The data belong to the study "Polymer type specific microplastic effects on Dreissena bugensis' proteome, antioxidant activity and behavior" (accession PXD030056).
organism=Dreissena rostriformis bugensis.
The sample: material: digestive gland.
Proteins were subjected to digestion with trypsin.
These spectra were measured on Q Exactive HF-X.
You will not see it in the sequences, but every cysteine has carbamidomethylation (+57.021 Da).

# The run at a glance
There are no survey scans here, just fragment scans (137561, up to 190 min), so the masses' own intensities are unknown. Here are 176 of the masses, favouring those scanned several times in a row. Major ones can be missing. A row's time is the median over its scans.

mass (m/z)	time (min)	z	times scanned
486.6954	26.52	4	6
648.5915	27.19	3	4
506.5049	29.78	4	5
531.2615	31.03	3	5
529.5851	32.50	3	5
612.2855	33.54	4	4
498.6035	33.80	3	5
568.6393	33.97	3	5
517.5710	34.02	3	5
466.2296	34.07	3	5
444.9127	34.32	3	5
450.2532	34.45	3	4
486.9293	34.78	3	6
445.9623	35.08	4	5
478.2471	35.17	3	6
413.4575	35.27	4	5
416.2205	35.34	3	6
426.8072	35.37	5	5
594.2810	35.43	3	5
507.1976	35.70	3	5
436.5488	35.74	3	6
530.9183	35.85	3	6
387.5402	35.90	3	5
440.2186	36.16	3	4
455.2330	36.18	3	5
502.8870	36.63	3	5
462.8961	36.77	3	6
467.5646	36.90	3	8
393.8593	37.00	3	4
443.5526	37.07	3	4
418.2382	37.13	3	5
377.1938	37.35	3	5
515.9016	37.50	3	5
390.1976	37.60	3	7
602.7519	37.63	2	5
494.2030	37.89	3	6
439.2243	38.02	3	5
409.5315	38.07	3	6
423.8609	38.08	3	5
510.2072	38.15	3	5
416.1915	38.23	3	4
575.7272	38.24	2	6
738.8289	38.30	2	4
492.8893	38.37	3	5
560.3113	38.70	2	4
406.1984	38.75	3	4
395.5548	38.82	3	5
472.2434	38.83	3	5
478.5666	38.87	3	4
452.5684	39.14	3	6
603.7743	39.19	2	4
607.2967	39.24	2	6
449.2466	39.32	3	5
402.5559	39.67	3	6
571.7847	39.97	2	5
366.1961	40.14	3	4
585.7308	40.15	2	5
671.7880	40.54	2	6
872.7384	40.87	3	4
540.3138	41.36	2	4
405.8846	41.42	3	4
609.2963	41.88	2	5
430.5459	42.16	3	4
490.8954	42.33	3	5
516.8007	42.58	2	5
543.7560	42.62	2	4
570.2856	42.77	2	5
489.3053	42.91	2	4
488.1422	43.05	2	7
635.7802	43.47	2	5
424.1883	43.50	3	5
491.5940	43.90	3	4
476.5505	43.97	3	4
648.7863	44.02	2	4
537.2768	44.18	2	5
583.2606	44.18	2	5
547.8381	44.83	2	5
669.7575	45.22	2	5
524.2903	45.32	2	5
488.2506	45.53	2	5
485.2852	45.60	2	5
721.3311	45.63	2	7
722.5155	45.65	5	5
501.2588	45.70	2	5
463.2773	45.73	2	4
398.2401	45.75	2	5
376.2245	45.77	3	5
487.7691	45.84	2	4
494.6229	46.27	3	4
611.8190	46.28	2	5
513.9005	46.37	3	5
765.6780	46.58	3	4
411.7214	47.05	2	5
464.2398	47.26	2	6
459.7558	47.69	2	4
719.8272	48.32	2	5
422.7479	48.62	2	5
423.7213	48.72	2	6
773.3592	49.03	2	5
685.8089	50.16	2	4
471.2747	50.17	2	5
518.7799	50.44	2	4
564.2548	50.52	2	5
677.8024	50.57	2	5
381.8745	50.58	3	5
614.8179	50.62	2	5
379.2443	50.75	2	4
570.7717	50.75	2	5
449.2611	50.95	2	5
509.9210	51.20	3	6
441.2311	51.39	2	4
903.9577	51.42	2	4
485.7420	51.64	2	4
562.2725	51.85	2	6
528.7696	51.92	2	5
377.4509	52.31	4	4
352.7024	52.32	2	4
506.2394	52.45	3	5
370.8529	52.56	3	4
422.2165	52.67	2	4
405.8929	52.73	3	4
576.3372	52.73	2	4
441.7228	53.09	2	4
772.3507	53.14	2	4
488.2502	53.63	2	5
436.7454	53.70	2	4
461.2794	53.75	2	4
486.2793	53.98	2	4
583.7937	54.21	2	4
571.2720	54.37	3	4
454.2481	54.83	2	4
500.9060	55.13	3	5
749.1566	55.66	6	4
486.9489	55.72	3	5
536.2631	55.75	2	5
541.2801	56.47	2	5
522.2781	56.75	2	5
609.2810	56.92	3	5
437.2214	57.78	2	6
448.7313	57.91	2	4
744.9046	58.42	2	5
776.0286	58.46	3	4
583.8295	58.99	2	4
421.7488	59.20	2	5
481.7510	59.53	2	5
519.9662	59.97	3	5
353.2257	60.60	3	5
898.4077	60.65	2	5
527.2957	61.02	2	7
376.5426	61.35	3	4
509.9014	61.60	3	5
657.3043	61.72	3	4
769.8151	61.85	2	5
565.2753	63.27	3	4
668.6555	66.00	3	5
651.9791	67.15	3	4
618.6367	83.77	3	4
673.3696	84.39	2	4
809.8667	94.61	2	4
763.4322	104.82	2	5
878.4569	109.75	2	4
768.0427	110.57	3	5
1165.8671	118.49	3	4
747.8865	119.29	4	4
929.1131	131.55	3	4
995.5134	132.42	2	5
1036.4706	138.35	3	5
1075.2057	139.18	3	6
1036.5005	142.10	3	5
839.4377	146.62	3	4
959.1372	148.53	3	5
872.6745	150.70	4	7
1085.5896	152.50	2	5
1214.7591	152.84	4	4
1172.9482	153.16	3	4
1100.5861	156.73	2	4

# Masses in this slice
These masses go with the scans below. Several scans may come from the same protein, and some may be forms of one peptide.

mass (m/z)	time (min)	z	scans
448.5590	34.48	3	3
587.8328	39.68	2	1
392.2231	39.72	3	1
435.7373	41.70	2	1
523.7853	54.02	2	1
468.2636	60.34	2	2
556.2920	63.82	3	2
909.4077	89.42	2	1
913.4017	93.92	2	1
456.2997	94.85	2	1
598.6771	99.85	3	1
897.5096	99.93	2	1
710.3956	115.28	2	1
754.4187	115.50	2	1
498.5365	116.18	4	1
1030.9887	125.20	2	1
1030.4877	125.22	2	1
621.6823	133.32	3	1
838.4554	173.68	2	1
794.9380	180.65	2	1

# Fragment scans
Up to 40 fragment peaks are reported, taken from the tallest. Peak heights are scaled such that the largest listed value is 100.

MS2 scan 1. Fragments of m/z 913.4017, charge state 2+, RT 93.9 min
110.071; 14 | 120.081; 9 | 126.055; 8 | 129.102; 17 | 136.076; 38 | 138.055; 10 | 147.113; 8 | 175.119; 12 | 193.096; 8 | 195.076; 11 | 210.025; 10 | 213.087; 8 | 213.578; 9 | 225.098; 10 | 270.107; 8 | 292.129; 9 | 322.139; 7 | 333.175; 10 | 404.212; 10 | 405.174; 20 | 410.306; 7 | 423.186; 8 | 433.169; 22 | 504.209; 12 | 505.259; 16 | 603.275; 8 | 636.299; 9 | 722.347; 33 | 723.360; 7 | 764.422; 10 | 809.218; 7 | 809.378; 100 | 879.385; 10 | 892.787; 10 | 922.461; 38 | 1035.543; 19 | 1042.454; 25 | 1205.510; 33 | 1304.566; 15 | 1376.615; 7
Assigned peaks:
y1 147.113
y3 333.175
y4 404.212
y5 505.259
y6 636.299
y8 879.385
y9 1042.454
y10 1205.510
y11 1304.566
y1-H2O 129.102
b2-H2O 213.087
b3-H2O 270.107
b4-H2O 433.169
b5-H2O 504.209
b6-H2O 603.275
int. GYA 292.129
int. TGY 322.139
Y immonium 136.076
Leading candidate: ETGYAVYYN[Deamidated]QMTAGEK (prob. 0.70); or ETGYAVYYNQ[Deamidated]MTAGEK (prob. 0.30)
Too few site-determining ions to place the modification firmly.
Protein: Methyltransferase domain-containing protein (DPMN_152904, A0A9D4FI52, Dreissena polymorpha)

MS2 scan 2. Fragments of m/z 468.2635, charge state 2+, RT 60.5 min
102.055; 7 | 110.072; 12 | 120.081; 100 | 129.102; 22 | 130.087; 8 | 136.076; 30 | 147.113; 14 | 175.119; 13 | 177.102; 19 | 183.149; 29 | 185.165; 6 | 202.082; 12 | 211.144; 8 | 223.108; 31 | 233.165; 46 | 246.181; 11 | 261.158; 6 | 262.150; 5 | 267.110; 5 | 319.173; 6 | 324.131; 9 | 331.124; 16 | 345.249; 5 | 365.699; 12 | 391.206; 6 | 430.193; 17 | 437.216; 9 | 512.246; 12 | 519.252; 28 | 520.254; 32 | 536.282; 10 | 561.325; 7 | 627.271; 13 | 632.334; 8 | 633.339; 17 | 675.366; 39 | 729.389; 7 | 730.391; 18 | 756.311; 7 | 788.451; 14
Assigned peaks:
y1 147.113
y2 246.181
y3 345.249
y5 561.325
y6 675.366
y7 788.451
b2 261.158
y1-H2O 129.102
y1-NH3 130.087
a2 233.165
int. NSE 331.124
int. NSEV 430.193
E immonium 102.055
F immonium 120.081
Leading candidate: FLNSEVVK (prob. 0.50); or FINSEVVK (prob. 0.50)
These differ only by I and L, which have the same mass.
Protein: Methyltransferase domain-containing protein (DPMN_152904, A0A9D4FI52, Dreissena polymorpha)
Another precursor seems to contribute: EHGIVLEDSYSR [z=3] - y1 175.119, y2 262.150, b2 267.110, b3 324.131, b4 437.216, y4 512.246, b5 536.282, y5 627.271, y6 756.311

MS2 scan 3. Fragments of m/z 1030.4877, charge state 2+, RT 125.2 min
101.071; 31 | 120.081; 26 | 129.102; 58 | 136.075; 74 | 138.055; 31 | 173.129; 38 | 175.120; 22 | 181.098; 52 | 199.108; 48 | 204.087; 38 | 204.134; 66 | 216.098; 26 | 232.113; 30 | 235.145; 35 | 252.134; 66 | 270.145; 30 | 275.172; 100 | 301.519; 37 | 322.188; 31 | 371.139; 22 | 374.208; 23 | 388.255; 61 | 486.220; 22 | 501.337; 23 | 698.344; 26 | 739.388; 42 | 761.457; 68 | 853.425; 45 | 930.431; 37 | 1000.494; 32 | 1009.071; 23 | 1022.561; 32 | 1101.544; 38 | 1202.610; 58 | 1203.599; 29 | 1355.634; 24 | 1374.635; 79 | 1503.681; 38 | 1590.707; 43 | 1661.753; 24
Assigned peaks:
y1 175.120
y2 322.188
y6 739.388
y7 853.425
y8 1000.494
y9 1101.544
y10 1202.610
y12 1374.635
y13 1503.681
y14 1590.707
y15 1661.753
y17^2+ 930.431
a2 173.129
int. PTA-H2O 252.134
int. PTA 270.145
int. PTASE 486.220
F immonium 120.081
Leading candidate: SLPTASEGDTTFNFNGVFR (prob. 0.99)
Protein: Methyltransferase domain-containing protein (DPMN_152904, A0A9D4FI52, Dreissena polymorpha)

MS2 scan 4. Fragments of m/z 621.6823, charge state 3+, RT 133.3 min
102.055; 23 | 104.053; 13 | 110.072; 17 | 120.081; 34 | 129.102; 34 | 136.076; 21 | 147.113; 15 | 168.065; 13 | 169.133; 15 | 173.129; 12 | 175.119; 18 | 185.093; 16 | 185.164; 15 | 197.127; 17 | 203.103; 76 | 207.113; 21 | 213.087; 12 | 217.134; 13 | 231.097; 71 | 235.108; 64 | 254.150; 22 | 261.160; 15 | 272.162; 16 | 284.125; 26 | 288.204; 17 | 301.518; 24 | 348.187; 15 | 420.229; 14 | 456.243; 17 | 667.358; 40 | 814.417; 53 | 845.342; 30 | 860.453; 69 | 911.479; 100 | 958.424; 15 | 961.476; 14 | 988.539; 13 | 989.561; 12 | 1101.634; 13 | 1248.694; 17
Assigned peaks:
y1 147.113
y3 420.229
y7 860.453
y8 988.539
y9 1101.634
y10 1248.694
b2 231.097
y1-H2O 129.102
b2-H2O 213.087
a2 203.103
int. IAS-H2O 254.150
int. IAS 272.162
E immonium 102.055
F immonium 120.081
Leading candidate: TEIASIFLKPLTECLK (prob. 0.90)
Protein: Methyltransferase domain-containing protein (DPMN_152904, A0A9D4FI52, Dreissena polymorpha)

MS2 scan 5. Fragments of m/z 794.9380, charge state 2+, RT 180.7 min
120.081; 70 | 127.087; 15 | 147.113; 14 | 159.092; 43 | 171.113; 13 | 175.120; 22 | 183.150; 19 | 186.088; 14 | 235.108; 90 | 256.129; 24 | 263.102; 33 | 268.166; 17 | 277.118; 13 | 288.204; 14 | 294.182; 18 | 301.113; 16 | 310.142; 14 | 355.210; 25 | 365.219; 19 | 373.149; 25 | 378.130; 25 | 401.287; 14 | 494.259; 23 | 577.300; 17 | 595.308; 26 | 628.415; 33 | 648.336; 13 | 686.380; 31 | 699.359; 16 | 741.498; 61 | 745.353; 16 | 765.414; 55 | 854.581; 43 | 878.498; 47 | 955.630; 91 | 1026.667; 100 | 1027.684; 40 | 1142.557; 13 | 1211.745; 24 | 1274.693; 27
Assigned peaks:
y1 175.120
y2 288.204
y3 401.287
y5 628.415
y6 741.498
y7 854.581
y8 955.630
y9 1026.667
y11 1211.745
b2 263.102
b3 378.130
a2 235.108
int. GQ 186.088
int. DGQ 301.113
F immonium 120.081
Leading candidate: DFDGQATLLNLLLR (prob. 0.99)
Protein: 26S proteasome regulatory subunit RPN3 (DPMN_078434, A0A9D4BQ80, Dreissena polymorpha)

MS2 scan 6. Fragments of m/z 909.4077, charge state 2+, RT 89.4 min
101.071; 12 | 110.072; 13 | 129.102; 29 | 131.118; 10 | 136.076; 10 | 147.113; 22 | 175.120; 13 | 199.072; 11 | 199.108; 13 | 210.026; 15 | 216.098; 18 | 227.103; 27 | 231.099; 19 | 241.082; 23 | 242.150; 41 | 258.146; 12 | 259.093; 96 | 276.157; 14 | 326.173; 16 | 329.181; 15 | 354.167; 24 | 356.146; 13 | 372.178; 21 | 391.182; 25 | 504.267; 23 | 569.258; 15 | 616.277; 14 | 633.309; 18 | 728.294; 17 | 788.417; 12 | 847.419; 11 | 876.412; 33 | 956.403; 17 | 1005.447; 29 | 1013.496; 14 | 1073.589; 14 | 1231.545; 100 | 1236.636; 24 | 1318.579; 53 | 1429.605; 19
Assigned peaks:
y1 147.113
y2 276.157
y3 391.182
y4 504.267
y5 633.309
y7 876.412
y8 1005.447
y10 1231.545
y10^2+ 616.277
y11 1318.579
b2 259.093
b3 372.178
y1-H2O 129.102
y2-H2O 258.146
y12-NH3 1429.605
b2-H2O 241.082
b3-H2O 354.167
b5-H2O 569.258
a2 231.099
int. PE-CO 199.108
int. QS 216.098
int. PE 227.103
int. IQ 242.150
int. IQS 329.181
int. PEE 356.146
int. PEEGWE 728.294
Q immonium 101.071
Leading candidate: EEIQSPEEGWEIDEK (prob. 0.99)
Protein: Methyltransferase domain-containing protein (DPMN_152904, A0A9D4FI52, Dreissena polymorpha)

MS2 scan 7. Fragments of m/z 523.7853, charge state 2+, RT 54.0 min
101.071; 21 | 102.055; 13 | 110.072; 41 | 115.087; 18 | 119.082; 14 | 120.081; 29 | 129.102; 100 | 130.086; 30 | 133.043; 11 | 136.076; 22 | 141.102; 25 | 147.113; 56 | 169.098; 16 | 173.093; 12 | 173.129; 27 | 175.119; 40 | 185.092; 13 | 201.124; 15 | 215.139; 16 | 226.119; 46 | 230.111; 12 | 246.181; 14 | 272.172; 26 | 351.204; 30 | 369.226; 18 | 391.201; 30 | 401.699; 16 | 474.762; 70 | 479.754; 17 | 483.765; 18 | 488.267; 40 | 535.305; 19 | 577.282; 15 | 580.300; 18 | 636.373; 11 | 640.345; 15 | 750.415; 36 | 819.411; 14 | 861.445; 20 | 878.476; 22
Assigned peaks:
y1 147.113
y3 351.204
y6 636.373
y7 750.415
y8 878.476
y9^2+ 488.267
b2 169.098
y1-H2O 129.102
y1-NH3 130.086
y8-NH3 861.445
y9-NH3^2+ 479.754
a2 141.102
Q immonium 101.071
F immonium 120.081
Leading candidate: APQNTAIGFK (prob. 0.95)
Protein: 26S proteasome regulatory subunit RPN3 (DPMN_078434, A0A9D4BQ80, Dreissena polymorpha)

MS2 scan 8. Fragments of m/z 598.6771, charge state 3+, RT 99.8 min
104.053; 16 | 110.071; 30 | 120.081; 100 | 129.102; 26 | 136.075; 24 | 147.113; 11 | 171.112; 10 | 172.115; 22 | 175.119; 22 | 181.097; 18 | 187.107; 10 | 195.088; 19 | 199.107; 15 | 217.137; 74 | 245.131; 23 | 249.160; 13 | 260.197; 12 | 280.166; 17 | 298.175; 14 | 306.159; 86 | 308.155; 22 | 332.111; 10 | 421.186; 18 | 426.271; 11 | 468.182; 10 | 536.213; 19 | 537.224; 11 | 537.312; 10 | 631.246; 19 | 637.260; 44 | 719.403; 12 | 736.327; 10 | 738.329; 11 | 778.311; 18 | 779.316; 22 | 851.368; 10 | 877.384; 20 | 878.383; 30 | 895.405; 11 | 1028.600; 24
Assigned peaks:
y1 147.113
y2 260.197
y10 1028.600
b2 245.131
y1-H2O 129.102
a2 217.137
int. TPV-H2O 280.166
int. TPV 298.175
M immonium 104.053
H immonium 110.071
Leading candidate: MIILGHTPVLTSAAEIK (prob. 0.90)
Protein: Methyltransferase domain-containing protein (DPMN_152904, A0A9D4FI52, Dreissena polymorpha)
Another precursor seems to contribute: HGDTGYFVKPTVFSDVTDDMR [z=4] - y1 175.119, b2 195.088, y2 306.159, y3 421.186, b5 468.182, y4 536.213, b6 631.246, y5 637.260, y6 736.327, b7 778.311, b8 877.384

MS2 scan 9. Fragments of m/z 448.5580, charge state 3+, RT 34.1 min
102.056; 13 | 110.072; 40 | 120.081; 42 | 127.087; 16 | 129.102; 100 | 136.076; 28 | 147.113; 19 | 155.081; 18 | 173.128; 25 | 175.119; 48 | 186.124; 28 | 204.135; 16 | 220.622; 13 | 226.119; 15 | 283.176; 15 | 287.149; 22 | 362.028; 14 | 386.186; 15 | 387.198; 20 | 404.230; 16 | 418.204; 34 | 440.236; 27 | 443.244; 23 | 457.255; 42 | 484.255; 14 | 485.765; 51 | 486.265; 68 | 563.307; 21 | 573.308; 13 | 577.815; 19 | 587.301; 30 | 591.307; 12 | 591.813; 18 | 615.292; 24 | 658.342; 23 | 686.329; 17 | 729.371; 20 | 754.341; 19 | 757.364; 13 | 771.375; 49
Assigned peaks:
y1 175.119
y3 440.236
y3^2+ 220.622
y4 587.301
y5 658.342
y6 729.371
b3 387.198
b4 484.255
b5 615.292
b6 686.329
b7 757.364
E immonium 102.056
H immonium 110.072
F immonium 120.081
Leading candidate: TREPMAAFHQR (prob. 0.99)
Protein: 26S proteasome regulatory subunit RPN3 (DPMN_078434, A0A9D4BQ80, Dreissena polymorpha)

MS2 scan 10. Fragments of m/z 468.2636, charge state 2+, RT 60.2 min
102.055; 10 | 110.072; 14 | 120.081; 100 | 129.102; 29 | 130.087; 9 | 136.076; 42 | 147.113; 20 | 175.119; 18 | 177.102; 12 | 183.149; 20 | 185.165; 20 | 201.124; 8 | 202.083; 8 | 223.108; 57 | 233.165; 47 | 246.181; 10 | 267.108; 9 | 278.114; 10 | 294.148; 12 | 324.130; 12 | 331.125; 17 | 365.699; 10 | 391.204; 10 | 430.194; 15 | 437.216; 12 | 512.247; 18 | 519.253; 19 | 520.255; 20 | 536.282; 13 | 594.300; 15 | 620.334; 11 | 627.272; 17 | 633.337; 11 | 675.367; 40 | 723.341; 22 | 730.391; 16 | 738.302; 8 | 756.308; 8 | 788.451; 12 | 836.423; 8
Assigned peaks:
y1 147.113
y2 246.181
y6 675.367
y7 788.451
y1-H2O 129.102
y1-NH3 130.087
a2 233.165
int. NSE 331.125
int. NSEV 430.194
E immonium 102.055
F immonium 120.081
Leading candidate: FLNSEVVK (prob. 0.50); or FINSEVVK (prob. 0.50)
These differ only by I and L, which have the same mass.
Protein: Methyltransferase domain-containing protein (DPMN_152904, A0A9D4FI52, Dreissena polymorpha)
Another precursor seems to contribute: EHGIVLEDSYSR [z=3] - y1 175.119, b2 267.108, b3 324.130, b4 437.216, y4 512.247, b5 536.282, y5 627.272

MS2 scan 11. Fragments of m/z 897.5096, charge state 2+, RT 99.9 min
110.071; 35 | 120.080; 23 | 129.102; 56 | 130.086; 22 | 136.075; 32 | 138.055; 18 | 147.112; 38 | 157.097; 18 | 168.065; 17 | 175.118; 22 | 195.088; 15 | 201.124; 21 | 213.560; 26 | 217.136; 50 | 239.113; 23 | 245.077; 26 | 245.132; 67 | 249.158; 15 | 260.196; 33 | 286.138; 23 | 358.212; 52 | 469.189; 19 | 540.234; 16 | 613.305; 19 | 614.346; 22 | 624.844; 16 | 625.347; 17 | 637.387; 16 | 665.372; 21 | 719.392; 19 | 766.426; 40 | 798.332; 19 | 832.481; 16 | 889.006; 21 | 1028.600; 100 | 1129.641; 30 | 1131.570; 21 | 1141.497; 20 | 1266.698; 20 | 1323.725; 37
The same neutral mass as scan 8, in a different charge state and at about the same time. The peaks in common include scan 8's b2, y1, y2 and y10.
Assigned peaks:
y1 147.112
y2 260.196
y7 719.392
y8 832.481
y10 1028.600
y11 1129.641
y12 1266.698
y13 1323.725
b2 245.132
b3 358.212
b6 665.372
b7 766.426
y1-H2O 129.102
y1-NH3 130.086
y12-H2O^2+ 624.844
y12-NH3^2+ 625.347
a2 217.136
a6 637.387
precursor-NH3^2+ 889.006
int. GH 195.088
int. HT 239.113
H immonium 110.071
Leading candidate: MIILGHTPVLTSAAEIK (prob. 0.99)
Protein: Methyltransferase domain-containing protein (DPMN_152904, A0A9D4FI52, Dreissena polymorpha)

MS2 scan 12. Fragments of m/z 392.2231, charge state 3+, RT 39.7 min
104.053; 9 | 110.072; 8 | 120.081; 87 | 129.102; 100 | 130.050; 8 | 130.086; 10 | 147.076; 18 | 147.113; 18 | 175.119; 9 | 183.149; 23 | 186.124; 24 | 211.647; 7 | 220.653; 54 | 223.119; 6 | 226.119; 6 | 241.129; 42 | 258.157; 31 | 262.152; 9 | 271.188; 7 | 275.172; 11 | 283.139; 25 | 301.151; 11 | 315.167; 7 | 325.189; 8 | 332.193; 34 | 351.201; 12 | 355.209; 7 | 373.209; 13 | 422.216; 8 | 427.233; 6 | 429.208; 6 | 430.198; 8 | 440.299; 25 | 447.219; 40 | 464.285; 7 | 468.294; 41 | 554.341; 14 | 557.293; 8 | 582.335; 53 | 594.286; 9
Assigned peaks:
y1 147.113
y3 351.201
y4 464.285
y1-H2O 129.102
y1-NH3 130.086
F immonium 120.081
Leading candidate: KAPQNTAIGFK (prob. 0.65); or something else (prob. 0.35)
Protein: 26S proteasome regulatory subunit RPN3 (DPMN_078434, A0A9D4BQ80, Dreissena polymorpha), if the peptide is right

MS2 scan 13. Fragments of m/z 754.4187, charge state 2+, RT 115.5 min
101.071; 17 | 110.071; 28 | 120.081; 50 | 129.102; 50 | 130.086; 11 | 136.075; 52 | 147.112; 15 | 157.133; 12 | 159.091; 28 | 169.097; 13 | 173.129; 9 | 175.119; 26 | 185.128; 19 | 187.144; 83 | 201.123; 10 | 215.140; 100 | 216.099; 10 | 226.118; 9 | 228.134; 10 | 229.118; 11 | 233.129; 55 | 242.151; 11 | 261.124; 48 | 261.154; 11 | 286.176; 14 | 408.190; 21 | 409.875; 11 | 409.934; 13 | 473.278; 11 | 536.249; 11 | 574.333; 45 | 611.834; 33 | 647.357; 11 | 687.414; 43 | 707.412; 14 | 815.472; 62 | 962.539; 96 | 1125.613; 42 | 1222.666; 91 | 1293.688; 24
Assigned peaks:
y1 175.119
y4 473.278
y5 574.333
y6 687.414
y7 815.472
y8 962.539
y9 1125.613
y10 1222.666
y10^2+ 611.834
y11 1293.688
y11^2+ 647.357
b2 215.140
b3 286.176
a2 187.144
int. LA-CO 157.133
int. AP 169.097
int. LA 185.128
int. PY-CO 233.129
int. QL 242.151
int. PY 261.124
int. PYF 408.190
int. PYFQ 536.249
Q immonium 101.071
F immonium 120.081
Y immonium 136.075
Leading candidate: TLAPYFQLTQAVR (prob. 0.99)
Protein: 26S proteasome regulatory subunit RPN3 (DPMN_078434, A0A9D4BQ80, Dreissena polymorpha)

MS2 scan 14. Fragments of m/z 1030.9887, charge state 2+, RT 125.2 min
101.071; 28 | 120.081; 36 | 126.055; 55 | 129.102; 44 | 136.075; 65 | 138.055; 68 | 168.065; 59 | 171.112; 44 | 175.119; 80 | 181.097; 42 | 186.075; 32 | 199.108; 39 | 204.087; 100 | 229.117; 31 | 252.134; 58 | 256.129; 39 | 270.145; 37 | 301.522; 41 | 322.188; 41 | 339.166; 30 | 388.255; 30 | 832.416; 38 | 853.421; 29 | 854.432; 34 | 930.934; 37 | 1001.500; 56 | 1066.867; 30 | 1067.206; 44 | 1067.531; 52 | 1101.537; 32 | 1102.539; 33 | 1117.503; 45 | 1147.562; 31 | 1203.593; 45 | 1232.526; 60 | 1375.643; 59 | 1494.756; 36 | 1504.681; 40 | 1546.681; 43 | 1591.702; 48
Against scan 3, the neutral mass is about 1.00 Da heavier. Shared peaks include scan 3's y1 and y2. Shifted by that mass: that scan's y7 to 854.432, y8 to 1001.500, y9 to 1102.539, y10 to 1203.593, y12 to 1375.643.
Assigned peaks:
y1 175.119
y2 322.188
y7 854.432
y8 1001.500
y9 1102.539
y10 1203.593
y12 1375.643
y13 1504.681
y14 1591.702
y17^2+ 930.934
F immonium 120.081
Leading candidate: SLPTASEGDTTFNFN[Deamidated]GVFR (prob. 0.60); or SLPTASEGDTTFN[Deamidated]FNGVFR (prob. 0.10); or something else (prob. 0.30)
Protein: Methyltransferase domain-containing protein (DPMN_152904, A0A9D4FI52, Dreissena polymorpha), if the peptide is right

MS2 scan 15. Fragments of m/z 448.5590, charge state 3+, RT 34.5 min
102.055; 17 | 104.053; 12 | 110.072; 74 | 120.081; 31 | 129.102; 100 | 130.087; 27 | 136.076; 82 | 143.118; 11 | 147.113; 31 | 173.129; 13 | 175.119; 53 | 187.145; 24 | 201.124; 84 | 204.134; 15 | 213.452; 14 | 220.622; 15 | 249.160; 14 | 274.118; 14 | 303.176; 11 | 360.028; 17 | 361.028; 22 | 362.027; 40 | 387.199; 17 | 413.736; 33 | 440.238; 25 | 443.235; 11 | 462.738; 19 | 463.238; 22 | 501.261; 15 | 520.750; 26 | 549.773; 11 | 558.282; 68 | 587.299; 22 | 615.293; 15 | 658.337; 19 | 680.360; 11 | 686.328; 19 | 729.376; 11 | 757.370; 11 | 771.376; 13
Same precursor as scan 9 and at about the same time. The peaks in common include scan 9's b6, b7, y1, y3, y3^2+, y4, y5 and y6.
Assigned peaks:
y1 175.119
y2 303.176
y3 440.238
y3^2+ 220.622
y4 587.299
y5 658.337
y6 729.376
b3 387.199
b5 615.293
b6 686.328
b7 757.370
E immonium 102.055
M immonium 104.053
H immonium 110.072
F immonium 120.081
Leading candidate: TREPMAAFHQR (prob. 0.99)
Protein: 26S proteasome regulatory subunit RPN3 (DPMN_078434, A0A9D4BQ80, Dreissena polymorpha)

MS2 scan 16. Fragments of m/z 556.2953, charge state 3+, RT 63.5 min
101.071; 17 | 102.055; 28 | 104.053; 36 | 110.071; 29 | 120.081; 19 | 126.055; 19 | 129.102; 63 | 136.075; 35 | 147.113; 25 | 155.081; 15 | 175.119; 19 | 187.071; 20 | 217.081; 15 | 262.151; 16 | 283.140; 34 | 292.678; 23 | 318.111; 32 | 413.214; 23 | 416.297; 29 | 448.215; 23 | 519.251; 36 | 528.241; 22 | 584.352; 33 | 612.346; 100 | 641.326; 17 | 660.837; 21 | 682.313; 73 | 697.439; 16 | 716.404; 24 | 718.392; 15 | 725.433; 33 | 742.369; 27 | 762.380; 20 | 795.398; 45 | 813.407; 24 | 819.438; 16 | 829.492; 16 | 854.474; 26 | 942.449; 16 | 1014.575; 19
Assigned peaks:
y1 147.113
y3 413.214
y4 528.241
y5 641.326
y6 742.369
y7 813.407
y8 942.449
b6 612.346
b7 725.433
b8 854.474
y1-H2O 129.102
y7-H2O 795.398
a6 584.352
a7 697.439
E immonium 102.055
H immonium 110.071
Leading candidate: AIRDGVIEATIDHEK (prob. 0.99)
Protein: 26S proteasome regulatory subunit RPN3 (DPMN_078434, A0A9D4BQ80, Dreissena polymorpha)
Another precursor seems to contribute: DAMLYAGESR [z=2] - y1 175.119, b2 187.071, y2 262.151, b3 318.111, y4 448.215, y5 519.251, y6 682.313

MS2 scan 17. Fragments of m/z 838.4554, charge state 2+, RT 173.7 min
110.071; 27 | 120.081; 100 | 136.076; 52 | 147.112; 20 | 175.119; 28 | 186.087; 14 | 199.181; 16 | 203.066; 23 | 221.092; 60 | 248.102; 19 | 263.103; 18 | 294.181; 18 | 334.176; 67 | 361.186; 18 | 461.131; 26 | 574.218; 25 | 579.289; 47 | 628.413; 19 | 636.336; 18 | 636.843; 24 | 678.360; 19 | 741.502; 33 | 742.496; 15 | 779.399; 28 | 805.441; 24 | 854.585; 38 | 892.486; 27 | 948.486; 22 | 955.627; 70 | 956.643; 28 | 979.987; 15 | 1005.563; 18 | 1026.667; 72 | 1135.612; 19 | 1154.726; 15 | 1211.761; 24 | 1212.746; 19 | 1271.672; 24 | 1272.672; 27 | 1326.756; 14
Relative to scan 5, the neutral mass is about 87.03 Da heavier. Shared peaks include scan 5's y1, y5, y6, y7, y8, y9 and y11.
Assigned peaks:
y1 175.119
y5 628.413
y6 741.502
y7 854.585
y8 955.627
y9 1026.667
y10 1154.726
y11 1211.761
y12 1326.756
b2 203.066
F immonium 120.081
Leading candidate: SDFDGQATLLNLLLR (prob. 0.99)
Protein: 26S proteasome regulatory subunit RPN3 (DPMN_078434, A0A9D4BQ80, Dreissena polymorpha)

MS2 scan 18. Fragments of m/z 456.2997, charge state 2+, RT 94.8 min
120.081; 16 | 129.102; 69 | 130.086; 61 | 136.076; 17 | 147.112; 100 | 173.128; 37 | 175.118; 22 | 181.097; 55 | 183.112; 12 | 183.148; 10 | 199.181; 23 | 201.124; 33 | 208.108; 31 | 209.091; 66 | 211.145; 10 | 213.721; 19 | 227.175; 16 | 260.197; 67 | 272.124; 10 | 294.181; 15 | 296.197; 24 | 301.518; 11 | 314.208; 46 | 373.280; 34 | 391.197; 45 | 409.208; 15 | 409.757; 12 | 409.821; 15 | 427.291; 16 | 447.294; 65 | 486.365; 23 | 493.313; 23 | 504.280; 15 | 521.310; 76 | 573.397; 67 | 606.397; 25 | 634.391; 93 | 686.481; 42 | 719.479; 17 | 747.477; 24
Assigned peaks: no assignments
Leading candidate: unassigned

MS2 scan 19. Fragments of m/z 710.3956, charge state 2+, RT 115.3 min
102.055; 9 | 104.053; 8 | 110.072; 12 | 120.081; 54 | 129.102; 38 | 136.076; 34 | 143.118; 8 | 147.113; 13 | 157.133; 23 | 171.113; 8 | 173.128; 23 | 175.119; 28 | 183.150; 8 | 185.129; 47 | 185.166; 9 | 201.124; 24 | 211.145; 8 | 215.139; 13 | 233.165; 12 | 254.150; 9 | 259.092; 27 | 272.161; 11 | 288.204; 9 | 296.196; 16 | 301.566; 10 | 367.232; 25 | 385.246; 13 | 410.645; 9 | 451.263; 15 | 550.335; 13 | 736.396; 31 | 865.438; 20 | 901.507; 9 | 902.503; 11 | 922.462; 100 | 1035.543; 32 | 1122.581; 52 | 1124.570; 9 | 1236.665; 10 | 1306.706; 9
Assigned peaks:
y1 175.119
y2 288.204
y3 451.263
y4 550.335
y6 736.396
y7 865.438
y8 922.462
y9 1035.543
y10 1122.581
y12 1306.706
b2 185.129
b4 385.246
b4-H2O 367.232
a2 157.133
int. LG-CO 143.118
int. LG 171.113
int. LS-CO 173.128
int. LS 201.124
int. ALS-H2O 254.150
int. ALS 272.161
E immonium 102.055
Y immonium 136.076
Leading candidate: LALSLGEGEVYIR (prob. 0.99)
Protein: Methyltransferase domain-containing protein (DPMN_152904, A0A9D4FI52, Dreissena polymorpha)

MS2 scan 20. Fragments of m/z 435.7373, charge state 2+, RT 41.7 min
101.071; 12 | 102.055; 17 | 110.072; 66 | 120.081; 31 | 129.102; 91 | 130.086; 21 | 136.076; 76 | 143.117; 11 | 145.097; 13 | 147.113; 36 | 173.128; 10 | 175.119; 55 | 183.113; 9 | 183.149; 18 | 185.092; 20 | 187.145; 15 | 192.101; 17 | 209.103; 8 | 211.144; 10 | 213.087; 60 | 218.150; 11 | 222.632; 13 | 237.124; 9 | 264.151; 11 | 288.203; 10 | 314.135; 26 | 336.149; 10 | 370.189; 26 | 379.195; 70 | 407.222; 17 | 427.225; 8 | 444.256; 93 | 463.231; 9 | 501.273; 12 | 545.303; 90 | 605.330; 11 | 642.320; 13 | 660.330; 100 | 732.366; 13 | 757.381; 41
Assigned peaks:
y1 175.119
y2 288.203
y4 545.303
y5 660.330
y6 757.381
y6^2+ 379.195
b2 211.144
y4-H2O^2+ 264.151
y5-H2O 642.320
y6-H2O^2+ 370.189
a2 183.149
precursor-NH3^2+ 427.225
Q immonium 101.071
E immonium 102.055
Leading candidate: LPDEQIR (prob. 0.95)
Protein: Uncharacterized protein (DPMN_179920, A0A9D4IK02, Dreissena polymorpha)

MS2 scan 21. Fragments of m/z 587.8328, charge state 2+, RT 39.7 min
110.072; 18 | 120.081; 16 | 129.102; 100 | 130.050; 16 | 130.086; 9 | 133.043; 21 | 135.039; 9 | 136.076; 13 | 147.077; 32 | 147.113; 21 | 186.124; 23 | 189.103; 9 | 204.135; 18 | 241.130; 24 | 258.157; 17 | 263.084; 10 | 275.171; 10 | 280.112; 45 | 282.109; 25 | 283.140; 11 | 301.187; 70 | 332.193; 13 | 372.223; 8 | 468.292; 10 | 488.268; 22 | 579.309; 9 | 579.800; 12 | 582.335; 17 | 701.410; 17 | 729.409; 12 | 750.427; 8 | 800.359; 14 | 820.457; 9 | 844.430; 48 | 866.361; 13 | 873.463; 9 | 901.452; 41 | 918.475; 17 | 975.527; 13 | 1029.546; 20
Relative to scan 7, the neutral mass is about 128.10 Da heavier. Recurring here: that scan's y1, y7 and y9^2+.
Assigned peaks:
y1 147.113
y7 750.427
y9 975.527
y9^2+ 488.268
y1-H2O 129.102
y1-NH3 130.086
y10-NH3 1029.546
precursor-NH3^2+ 579.309
F immonium 120.081
Leading candidate: KAPQNTAIGFK (prob. 0.70); or something else (prob. 0.30)
Protein: 26S proteasome regulatory subunit RPN3 (DPMN_078434, A0A9D4BQ80, Dreissena polymorpha), if the peptide is right

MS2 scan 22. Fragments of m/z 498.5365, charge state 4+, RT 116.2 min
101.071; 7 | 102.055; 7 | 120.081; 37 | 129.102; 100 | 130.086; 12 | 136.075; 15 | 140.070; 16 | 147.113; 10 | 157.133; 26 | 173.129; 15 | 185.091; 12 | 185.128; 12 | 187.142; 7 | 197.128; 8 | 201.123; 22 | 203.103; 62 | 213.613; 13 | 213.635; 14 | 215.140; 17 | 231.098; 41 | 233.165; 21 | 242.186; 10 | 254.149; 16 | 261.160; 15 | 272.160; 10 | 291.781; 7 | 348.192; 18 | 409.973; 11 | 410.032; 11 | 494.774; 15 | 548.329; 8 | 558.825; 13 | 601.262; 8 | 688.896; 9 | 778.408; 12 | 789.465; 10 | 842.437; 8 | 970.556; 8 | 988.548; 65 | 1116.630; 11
Relative to scan 4, this peptide measures about 128.09 Da heavier. Recurring here: scan 4's b2 and y1. Shifted by that mass: scan 4's y3 to 548.329 (y4 here), y7 to 988.548 (y8 here), y8 to 1116.630 (y9 here).
Assigned peaks:
y1 147.113
y4 548.329
y6 778.408
y8 988.548
y8^2+ 494.774
y9 1116.630
y9^2+ 558.825
y11^2+ 688.896
b2 231.098
y1-H2O 129.102
y1-NH3 130.086
y8-H2O 970.556
a2 203.103
int. IA-CO 157.133
int. SI-CO 173.129
int. IA 185.128
int. LT-CO 187.142
int. LT-H2O 197.128
int. SI 201.123
int. LT 215.140
int. IF-CO 233.165
int. LK 242.186
int. IAS-H2O 254.149
int. IF 261.160
int. IAS 272.160
int. SIF 348.192
int. PLTEC 601.262
E immonium 102.055
F immonium 120.081
Leading candidate: TEIASIFLKPLTECLKK (prob. 0.90)
Protein: Methyltransferase domain-containing protein (DPMN_152904, A0A9D4FI52, Dreissena polymorpha)

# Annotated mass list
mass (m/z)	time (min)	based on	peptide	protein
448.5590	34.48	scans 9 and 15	TREPMAAFHQR	26S proteasome regulatory subunit RPN3 (A0A9D4BQ80)
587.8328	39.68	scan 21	KAPQNTAIGFK (uncertain)	26S proteasome regulatory subunit RPN3 (A0A9D4BQ80), if the peptide is right
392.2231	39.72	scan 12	KAPQNTAIGFK (uncertain)	26S proteasome regulatory subunit RPN3 (A0A9D4BQ80), if the peptide is right
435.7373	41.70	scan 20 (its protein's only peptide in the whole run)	LPDEQIR	Uncharacterized protein (A0A9D4IK02) (rests on one peptide)
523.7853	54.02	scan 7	APQNTAIGFK	26S proteasome regulatory subunit RPN3 (A0A9D4BQ80)
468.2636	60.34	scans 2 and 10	FLNSEVVK (I or L uncertain)	Methyltransferase domain-containing protein (A0A9D4FI52)
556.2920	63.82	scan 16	AIRDGVIEATIDHEK	26S proteasome regulatory subunit RPN3 (A0A9D4BQ80)
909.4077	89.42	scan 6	EEIQSPEEGWEIDEK	Methyltransferase domain-containing protein (A0A9D4FI52)
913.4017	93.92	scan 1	ETGYAVYYN[Deamidated]QMTAGEK (site uncertain)	Methyltransferase domain-containing protein (A0A9D4FI52)
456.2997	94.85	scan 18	not assigned	-
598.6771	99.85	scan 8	MIILGHTPVLTSAAEIK	Methyltransferase domain-containing protein (A0A9D4FI52)
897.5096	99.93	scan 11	MIILGHTPVLTSAAEIK	Methyltransferase domain-containing protein (A0A9D4FI52)
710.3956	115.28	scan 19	LALSLGEGEVYIR	Methyltransferase domain-containing protein (A0A9D4FI52)
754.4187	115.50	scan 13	TLAPYFQLTQAVR	26S proteasome regulatory subunit RPN3 (A0A9D4BQ80)
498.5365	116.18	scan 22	TEIASIFLKPLTECLKK	Methyltransferase domain-containing protein (A0A9D4FI52)
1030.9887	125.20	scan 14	SLPTASEGDTTFNFN[Deamidated]GVFR (uncertain)	Methyltransferase domain-containing protein (A0A9D4FI52), if the peptide is right
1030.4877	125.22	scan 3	SLPTASEGDTTFNFNGVFR	Methyltransferase domain-containing protein (A0A9D4FI52)
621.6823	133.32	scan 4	TEIASIFLKPLTECLK	Methyltransferase domain-containing protein (A0A9D4FI52)
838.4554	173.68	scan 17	SDFDGQATLLNLLLR	26S proteasome regulatory subunit RPN3 (A0A9D4BQ80)
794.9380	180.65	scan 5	DFDGQATLLNLLLR	26S proteasome regulatory subunit RPN3 (A0A9D4BQ80)

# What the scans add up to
- Scans 1, 2, 3, 4, 6, 8, 10, 11, 19 and 22: 8 peptides of Methyltransferase domain-containing protein (DPMN_152904, A0A9D4FI52, Dreissena polymorpha). These scans cover residues 6-24, 170-185, 215-242, 324-348 and 352-368 of its 399 residues. Scan 14 may belong here too.
- Scans 5, 7, 9, 13, 15, 16 and 17: 6 peptides of 26S proteasome regulatory subunit RPN3 (DPMN_078434, A0A9D4BQ80, Dreissena polymorpha). These scans cover residues 235-249, 309-318, 349-361, 434-448 and 462-472 of its 527 residues. Scans 12 and 21 may belong here too.